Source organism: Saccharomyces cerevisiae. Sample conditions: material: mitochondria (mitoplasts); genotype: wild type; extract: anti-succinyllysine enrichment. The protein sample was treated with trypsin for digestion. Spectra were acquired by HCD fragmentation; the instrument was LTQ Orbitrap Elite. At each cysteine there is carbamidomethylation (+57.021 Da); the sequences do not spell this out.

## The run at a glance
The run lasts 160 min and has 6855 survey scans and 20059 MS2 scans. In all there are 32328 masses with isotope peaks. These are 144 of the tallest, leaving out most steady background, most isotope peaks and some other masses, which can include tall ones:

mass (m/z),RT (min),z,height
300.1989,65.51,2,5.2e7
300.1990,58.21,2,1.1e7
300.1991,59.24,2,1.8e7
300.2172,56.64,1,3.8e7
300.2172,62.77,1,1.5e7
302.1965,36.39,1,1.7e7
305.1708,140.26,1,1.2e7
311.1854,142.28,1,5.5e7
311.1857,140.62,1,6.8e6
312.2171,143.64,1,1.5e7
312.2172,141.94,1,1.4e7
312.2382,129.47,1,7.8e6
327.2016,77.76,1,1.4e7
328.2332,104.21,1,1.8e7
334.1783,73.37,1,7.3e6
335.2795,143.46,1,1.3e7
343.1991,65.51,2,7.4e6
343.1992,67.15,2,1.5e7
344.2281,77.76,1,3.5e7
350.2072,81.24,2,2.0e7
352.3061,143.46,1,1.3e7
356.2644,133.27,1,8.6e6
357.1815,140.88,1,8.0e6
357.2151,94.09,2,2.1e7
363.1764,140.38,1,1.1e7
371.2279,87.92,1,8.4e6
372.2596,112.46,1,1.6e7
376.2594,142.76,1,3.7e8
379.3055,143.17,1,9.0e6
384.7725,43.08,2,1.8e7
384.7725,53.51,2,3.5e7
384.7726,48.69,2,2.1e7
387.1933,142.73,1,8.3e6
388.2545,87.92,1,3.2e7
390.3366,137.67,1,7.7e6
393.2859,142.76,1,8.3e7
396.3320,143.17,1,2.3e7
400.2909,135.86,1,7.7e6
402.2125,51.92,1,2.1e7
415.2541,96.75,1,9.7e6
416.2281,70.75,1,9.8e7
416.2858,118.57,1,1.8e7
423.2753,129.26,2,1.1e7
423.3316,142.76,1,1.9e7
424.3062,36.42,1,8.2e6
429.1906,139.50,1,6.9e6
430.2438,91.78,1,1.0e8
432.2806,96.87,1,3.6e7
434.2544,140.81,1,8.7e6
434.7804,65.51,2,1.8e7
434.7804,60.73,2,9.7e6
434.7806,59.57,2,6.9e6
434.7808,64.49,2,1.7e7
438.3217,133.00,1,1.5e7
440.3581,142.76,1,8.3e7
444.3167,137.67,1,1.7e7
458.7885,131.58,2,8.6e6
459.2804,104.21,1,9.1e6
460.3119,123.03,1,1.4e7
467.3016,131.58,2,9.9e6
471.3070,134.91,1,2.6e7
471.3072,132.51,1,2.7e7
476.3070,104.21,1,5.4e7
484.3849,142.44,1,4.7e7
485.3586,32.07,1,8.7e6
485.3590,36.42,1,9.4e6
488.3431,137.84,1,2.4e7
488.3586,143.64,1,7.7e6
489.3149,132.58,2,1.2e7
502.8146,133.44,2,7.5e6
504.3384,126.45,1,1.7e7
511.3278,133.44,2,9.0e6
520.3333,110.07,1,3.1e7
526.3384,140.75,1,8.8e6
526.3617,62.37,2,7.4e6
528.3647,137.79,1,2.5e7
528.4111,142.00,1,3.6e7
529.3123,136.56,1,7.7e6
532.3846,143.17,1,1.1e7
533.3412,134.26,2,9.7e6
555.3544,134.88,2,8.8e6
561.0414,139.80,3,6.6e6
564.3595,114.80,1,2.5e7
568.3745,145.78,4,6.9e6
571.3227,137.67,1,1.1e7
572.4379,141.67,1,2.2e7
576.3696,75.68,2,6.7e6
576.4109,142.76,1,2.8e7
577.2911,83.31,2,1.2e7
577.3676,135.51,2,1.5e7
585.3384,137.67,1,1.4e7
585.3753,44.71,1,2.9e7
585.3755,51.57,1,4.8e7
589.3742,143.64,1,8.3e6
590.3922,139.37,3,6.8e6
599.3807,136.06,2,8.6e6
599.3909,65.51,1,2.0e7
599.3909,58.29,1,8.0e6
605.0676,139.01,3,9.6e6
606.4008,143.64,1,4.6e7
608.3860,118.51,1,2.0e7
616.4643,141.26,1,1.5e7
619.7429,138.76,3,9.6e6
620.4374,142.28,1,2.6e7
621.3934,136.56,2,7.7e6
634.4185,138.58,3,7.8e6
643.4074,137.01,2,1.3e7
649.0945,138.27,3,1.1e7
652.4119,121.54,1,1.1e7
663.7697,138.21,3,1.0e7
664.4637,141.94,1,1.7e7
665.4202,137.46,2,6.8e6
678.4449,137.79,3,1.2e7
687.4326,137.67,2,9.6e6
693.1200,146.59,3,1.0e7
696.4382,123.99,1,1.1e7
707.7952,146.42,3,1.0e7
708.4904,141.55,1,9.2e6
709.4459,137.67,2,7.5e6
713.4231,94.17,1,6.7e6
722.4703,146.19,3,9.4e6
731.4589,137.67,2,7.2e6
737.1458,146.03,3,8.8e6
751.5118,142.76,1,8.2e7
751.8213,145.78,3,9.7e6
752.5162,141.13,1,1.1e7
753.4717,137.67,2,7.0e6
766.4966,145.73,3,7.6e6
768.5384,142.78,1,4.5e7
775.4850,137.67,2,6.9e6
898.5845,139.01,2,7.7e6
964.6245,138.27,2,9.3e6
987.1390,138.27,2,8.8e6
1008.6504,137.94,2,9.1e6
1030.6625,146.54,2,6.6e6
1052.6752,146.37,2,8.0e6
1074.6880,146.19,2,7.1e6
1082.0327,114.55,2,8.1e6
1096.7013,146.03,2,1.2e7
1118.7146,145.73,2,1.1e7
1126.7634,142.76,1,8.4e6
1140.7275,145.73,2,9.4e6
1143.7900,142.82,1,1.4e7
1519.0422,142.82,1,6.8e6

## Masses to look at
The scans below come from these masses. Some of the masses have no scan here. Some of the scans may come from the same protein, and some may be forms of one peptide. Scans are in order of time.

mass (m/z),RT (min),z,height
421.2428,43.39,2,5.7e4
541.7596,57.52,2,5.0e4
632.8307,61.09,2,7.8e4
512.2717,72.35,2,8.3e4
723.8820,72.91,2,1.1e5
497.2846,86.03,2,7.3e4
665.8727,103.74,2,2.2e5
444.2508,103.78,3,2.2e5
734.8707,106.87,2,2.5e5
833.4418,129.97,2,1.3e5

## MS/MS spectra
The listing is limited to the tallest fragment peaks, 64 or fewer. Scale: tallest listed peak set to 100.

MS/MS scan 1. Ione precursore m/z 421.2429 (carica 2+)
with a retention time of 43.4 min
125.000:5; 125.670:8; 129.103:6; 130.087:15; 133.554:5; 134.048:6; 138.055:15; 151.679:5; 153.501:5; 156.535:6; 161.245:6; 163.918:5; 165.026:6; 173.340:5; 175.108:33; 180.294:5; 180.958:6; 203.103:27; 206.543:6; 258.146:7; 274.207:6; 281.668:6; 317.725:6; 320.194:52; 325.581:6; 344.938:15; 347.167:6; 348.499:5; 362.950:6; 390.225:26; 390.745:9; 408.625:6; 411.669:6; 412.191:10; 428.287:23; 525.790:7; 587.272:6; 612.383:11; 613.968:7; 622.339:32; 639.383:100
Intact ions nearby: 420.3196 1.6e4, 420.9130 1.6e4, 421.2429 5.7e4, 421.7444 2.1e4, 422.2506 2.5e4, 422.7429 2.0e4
Assignments: none made
Possible identities: unknown

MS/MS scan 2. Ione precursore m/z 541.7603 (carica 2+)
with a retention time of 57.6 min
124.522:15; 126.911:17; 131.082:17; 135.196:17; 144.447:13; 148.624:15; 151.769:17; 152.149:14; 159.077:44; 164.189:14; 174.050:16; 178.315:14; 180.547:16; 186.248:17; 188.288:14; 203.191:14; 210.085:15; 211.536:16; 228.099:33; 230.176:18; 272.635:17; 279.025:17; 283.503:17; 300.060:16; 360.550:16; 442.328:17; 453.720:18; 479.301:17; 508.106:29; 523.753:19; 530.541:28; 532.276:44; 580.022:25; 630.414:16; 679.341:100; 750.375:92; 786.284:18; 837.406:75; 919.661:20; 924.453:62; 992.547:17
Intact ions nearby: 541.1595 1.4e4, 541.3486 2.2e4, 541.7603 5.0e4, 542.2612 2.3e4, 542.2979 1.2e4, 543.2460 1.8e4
Assignments: y3 +EK[Succinyl]R (532.276), y4 +F (679.341), y5 +A (750.375), y6 +S (837.406), y7 +S (924.453), b2 +GT (159.077), y7-18^2 (453.720), b3-18 (228.099), a2 (131.082)
Possible identities:
1. GTSSAFEK[Succinyl]R - firm
Source protein: Small ribosomal subunit protein uS7m (RSM7, P47150)

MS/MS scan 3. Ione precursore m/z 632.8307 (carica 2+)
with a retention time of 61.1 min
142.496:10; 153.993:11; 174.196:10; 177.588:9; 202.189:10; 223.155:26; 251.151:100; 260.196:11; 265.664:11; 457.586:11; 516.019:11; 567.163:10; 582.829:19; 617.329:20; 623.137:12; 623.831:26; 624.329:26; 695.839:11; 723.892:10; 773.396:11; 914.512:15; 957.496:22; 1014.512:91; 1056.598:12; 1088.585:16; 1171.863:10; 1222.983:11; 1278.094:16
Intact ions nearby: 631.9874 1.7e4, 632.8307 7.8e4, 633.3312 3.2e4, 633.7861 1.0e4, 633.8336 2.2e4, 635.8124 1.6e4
Assignments: y6 (773.396), y8 +PS (957.496), y9 +G (1014.512), b2 +HL (251.151), a2 (223.155), p-18^2 (623.831), p-18^2+i (624.329)
Possible identities:
1. HLGPSPSDVK[Succinyl]K - speculative
2. HLGPSPSDVKK[Succinyl] - speculative
Localization is not certain.
Source protein: Glycine dehydrogenase (decarboxylating), mitochondrial (GCV2, P49095), if the peptide is right

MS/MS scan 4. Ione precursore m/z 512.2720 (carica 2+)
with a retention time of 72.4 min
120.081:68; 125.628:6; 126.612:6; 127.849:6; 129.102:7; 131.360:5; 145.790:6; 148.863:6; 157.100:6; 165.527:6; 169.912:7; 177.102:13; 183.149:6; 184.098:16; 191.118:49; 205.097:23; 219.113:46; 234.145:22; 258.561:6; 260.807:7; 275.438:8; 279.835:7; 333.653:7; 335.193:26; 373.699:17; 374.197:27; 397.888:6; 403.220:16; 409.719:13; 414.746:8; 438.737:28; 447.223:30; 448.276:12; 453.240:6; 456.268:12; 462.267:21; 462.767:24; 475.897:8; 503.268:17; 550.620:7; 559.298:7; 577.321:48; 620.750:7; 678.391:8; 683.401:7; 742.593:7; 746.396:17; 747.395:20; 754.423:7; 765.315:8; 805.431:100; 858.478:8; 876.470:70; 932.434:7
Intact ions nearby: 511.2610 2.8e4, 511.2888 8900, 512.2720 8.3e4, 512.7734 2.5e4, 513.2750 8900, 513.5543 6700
Assignments: y2 +SK (234.145), y3 +T (335.193), y4 +L (448.276), y5 +E (577.321), y6 +K[Succinyl] (805.431), y6^2 (403.220), y7 +A (876.470), y7^2 (438.737), b2 +FA (219.113), b3 +K[Succinyl] (447.223), y1-18 (129.102), a2 (191.118), p-18^2 (503.268), imm. F (120.081)
Possible identities:
1. FAK[Succinyl]ELTSK - firm
Source protein: Large ribosomal subunit protein mL57 (MRPL15, P36523)

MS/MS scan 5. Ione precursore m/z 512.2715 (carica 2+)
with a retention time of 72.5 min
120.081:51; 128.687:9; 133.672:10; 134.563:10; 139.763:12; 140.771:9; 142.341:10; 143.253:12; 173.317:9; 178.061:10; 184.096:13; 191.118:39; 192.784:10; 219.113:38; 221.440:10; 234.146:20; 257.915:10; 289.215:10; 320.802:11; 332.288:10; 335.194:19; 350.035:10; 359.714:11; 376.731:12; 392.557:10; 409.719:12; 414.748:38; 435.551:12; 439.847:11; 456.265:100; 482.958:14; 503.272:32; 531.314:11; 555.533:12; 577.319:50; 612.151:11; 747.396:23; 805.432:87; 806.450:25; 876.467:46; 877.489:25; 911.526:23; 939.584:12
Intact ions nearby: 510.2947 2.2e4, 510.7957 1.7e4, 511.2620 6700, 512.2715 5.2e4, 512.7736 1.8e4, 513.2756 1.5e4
Same precursor as scan 4 and at about the same time. The peaks in common include scan 4's b2, y2, y3, y5, y6 and y7.
Assignments: y2 +SK (234.146), y3 +T (335.194), y5 +EL (577.319), y6 +K[Succinyl] (805.432), y7 +A (876.467), b2 +FA (219.113), a2 (191.118), p-18^2 (503.272), imm. F (120.081)
Possible identities:
1. FAK[Succinyl]ELTSK - firm
Source protein: Large ribosomal subunit protein mL57 (MRPL15, P36523)

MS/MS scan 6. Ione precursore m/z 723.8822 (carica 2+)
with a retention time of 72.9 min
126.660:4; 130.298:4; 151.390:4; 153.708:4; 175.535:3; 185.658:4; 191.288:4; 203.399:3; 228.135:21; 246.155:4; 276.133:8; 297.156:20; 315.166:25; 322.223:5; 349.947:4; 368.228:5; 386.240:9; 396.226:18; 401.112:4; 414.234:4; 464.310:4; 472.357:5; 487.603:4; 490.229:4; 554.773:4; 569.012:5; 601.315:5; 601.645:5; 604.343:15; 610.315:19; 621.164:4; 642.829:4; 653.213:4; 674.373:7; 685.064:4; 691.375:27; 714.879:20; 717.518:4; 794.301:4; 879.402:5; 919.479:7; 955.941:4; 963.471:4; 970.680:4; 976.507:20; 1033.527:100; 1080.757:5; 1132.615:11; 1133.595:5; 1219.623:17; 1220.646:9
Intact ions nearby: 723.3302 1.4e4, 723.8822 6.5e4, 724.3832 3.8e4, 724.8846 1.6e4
Assignments: y2 +AR (246.155), y6 (604.343), y7 +S (691.375), y8 +K[Succinyl] (919.479), y9 +G (976.507), y10 +G (1033.527), y11 +V (1132.615), y12 +S (1219.623), y12^2 (610.315), b2 +LN (228.135), b3 +S (315.166), b4 +V (414.234), b12^2 (601.315), b3-18 (297.156), b4-18 (396.226), a4 (386.240), p-18^2 (714.879)
Possible identities:
1. LNSVGGK[Succinyl]SSASIAR - good
Source protein: Enoyl-[acyl-carrier-protein] reductase, mitochondrial (ETR1, P38071)

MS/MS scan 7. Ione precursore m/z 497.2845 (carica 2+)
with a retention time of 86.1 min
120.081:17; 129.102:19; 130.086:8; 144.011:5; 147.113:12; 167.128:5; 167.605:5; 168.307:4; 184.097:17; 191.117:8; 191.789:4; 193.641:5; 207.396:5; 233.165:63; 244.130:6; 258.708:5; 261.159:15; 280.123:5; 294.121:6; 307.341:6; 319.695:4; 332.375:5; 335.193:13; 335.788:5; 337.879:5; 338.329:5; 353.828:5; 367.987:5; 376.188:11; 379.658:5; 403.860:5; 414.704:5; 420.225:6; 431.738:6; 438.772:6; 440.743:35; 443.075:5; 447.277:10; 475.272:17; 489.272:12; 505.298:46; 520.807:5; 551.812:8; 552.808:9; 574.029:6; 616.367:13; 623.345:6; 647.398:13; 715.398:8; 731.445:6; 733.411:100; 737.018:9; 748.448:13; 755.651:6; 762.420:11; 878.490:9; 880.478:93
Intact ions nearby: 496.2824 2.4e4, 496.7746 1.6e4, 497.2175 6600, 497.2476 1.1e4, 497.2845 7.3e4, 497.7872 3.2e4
Assignments: y1 +K (147.113), y3 +TS (335.193), y5 +GL (505.298), y6 +K[Succinyl] (733.411), y7 +F (880.478), y7^2 (440.743), b2 +IF (261.159), b3 +K[Succinyl] (489.272), y1-18 (129.102), y1-17 (130.086), y6-18 (715.398), y7-18^2 (431.738), a2 (233.165), int FK[Succinyl] (376.188), imm. F (120.081)
Possible identities:
1. IFK[Succinyl]GLTSK - good
Source protein: Enoyl-[acyl-carrier-protein] reductase, mitochondrial (ETR1, P38071)

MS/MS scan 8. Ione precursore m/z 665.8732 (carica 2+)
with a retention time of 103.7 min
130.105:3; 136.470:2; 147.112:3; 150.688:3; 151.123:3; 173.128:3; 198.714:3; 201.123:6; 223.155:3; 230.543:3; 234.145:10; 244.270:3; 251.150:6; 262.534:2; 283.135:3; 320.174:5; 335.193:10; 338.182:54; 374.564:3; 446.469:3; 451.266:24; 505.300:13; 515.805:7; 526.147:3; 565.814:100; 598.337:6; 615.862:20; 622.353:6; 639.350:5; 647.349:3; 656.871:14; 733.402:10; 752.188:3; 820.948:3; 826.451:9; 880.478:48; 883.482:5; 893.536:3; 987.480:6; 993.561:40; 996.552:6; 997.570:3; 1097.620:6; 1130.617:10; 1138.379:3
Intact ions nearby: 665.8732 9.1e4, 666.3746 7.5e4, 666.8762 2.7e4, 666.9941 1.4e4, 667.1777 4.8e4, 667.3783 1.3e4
Compared with scan 7, the neutral mass is about 337.18 Da heavier. Recurring here: scan 7's y1, y3, y5, y6 and y7. Moved by the same mass: scan 7's b2 to 598.337 (b5 here), b3 to 826.451 (b6 here).
Assignments: y1 +K (147.112), y2 +S (234.145), y3 +T (335.193), y5 +GL (505.300), y6 +K[Succinyl] (733.402), y7 +F (880.478), y8 +I (993.561), y9 +H (1130.617), y9^2 (565.814), y10^2 +L (622.353), b2 +SL (201.123), b3 +H (338.182), b4 +I (451.266), b5 +F (598.337), b6 +K[Succinyl] (826.451), b8 +GL (996.552), b3-18 (320.174), a2 (173.128), p-18^2 (656.871), int LH-28 (223.155), int LH (251.150)
Possible identities:
1. SLHIFK[Succinyl]GLTSK - good
Source protein: Enoyl-[acyl-carrier-protein] reductase, mitochondrial (ETR1, P38071)

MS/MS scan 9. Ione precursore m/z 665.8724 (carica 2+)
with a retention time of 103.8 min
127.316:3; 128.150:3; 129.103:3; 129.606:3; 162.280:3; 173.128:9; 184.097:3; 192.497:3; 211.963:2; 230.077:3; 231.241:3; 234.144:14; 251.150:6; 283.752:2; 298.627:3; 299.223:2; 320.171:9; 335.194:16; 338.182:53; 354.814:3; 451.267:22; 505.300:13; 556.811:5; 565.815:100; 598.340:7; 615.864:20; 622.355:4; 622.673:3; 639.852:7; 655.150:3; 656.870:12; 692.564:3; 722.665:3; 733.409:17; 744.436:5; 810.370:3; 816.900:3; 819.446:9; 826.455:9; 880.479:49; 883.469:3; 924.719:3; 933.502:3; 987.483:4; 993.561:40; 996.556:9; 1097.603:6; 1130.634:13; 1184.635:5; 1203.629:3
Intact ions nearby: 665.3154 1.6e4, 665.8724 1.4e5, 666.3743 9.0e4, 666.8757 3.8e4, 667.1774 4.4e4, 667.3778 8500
Same precursor as scan 8 and at about the same time. Recurring here: scan 8's y3, y5, y6, y7, y8, y9, y9^2 and y10^2.
Assignments: y2 +SK (234.144), y3 +T (335.194), y5 +GL (505.300), y6 +K[Succinyl] (733.409), y7 +F (880.479), y8 +I (993.561), y9 +H (1130.634), y9^2 (565.815), y10^2 +L (622.355), b3 +SLH (338.182), b4 +I (451.267), b5 +F (598.340), b6 +K[Succinyl] (826.455), b7 +G (883.469), b8 +L (996.556), b9 +T (1097.603), b10 +S (1184.635), y1-18 (129.103), y9-18^2 (556.811), b3-18 (320.171), a2 (173.128), p-18^2 (656.870), int LH (251.150)
Possible identities:
1. SLHIFK[Succinyl]GLTSK - good
Source protein: Enoyl-[acyl-carrier-protein] reductase, mitochondrial (ETR1, P38071)

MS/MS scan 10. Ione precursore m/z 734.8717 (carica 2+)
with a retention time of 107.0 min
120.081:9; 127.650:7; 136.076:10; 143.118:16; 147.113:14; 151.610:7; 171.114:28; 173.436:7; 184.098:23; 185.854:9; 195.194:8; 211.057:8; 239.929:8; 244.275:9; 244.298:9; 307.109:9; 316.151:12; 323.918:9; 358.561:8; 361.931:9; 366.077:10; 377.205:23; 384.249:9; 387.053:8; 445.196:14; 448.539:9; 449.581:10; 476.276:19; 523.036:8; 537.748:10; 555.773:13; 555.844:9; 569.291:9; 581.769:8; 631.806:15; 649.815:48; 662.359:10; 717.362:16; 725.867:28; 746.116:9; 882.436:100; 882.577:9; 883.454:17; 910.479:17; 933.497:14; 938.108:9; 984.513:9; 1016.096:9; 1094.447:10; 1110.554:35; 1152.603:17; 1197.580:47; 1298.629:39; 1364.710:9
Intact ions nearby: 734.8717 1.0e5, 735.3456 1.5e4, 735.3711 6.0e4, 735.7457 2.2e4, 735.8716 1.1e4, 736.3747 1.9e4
Assignments: y1 +K (147.113), y3 +TE (377.205), y4 +V (476.276), y5 +W (662.359), y7 +GY (882.436), y8 +K[Succinyl] (1110.554), y8^2 (555.773), y9 +S (1197.580), y10 +T (1298.629), y10^2 (649.815), b2 +GL (171.114), b5-18 (569.291), a2 (143.118), p-18^2 (725.867), int SK[Succinyl] (316.151), imm. Y (136.076)
Possible identities:
1. GLTSK[Succinyl]GYWVTEK - firm
Source protein: Enoyl-[acyl-carrier-protein] reductase, mitochondrial (ETR1, P38071)

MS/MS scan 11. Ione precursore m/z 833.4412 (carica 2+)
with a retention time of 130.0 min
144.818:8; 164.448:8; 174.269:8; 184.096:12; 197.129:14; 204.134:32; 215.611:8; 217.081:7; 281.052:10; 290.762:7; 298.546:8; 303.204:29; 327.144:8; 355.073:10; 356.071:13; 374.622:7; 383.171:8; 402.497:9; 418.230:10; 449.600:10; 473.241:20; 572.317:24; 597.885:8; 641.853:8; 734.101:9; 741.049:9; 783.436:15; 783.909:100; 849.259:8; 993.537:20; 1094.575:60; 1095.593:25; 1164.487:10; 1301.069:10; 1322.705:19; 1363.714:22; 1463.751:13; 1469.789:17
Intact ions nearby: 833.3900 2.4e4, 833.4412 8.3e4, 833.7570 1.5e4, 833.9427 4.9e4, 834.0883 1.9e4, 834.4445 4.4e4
Assignments: y2 +GK (204.134), y3 +V (303.204), y4 +D (418.230), y9 (993.537), y10 +T (1094.575), y11 +K[Succinyl] (1322.705), y13^2 +PF (783.909), b2 +VP (197.129), b4 +FK[Succinyl] (572.317), int PFK[Succinyl] (473.241)
Possible identities:
1. VPFK[Succinyl]TLDSFLDVGK - firm
Source protein: Protein ATP11, mitochondrial (ATP11, P32453)

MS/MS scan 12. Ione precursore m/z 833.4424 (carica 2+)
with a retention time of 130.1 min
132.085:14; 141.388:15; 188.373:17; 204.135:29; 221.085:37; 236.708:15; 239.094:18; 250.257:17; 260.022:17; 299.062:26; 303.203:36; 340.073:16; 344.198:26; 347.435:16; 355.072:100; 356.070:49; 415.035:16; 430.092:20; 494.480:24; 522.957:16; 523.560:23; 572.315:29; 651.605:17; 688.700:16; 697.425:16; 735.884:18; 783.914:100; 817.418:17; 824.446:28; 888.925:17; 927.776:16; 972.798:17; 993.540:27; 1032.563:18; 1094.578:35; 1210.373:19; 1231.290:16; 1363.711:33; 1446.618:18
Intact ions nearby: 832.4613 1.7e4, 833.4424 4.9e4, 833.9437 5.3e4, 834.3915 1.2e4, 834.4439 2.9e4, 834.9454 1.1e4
The same precursor as scan 11 and at about the same time. Shared peaks include that scan's b4, y2, y3, y9, y10 and y13^2.
Assignments: y2 +GK (204.135), y3 +V (303.203), y9 (993.540), y10 +T (1094.578), y13^2 +PFK[Succinyl] (783.914), b3 +VPF (344.198), b4 +K[Succinyl] (572.315), p-18^2 (824.446)
Possible identities:
1. VPFK[Succinyl]TLDSFLDVGK - good
Source protein: Protein ATP11, mitochondrial (ATP11, P32453)

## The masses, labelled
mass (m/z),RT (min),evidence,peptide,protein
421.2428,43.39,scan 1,unlabelled,-
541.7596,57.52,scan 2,GTSSAFEK[Succinyl]R,RSM7
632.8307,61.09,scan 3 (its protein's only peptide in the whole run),HLGPSPSDVK[Succinyl]K (only a guess),"GCV2, if the peptide is right (rests on one peptide)"
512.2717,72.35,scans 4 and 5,FAK[Succinyl]ELTSK,MRPL15
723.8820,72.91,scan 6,LNSVGGK[Succinyl]SSASIAR,ETR1
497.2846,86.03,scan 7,IFK[Succinyl]GLTSK,ETR1
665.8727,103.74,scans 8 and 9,SLHIFK[Succinyl]GLTSK,ETR1
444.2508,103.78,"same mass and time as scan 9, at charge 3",SLHIFK[Succinyl]GLTSK,ETR1
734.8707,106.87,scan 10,GLTSK[Succinyl]GYWVTEK,ETR1
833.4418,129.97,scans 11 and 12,VPFK[Succinyl]TLDSFLDVGK,ATP11

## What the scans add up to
- Scans 6, 7, 8, 9 and 10: 4 peptides of Enoyl-[acyl-carrier-protein] reductase, mitochondrial (ETR1, P38071). These scans cover residues 259-272 and 296-313 of its 380 residues.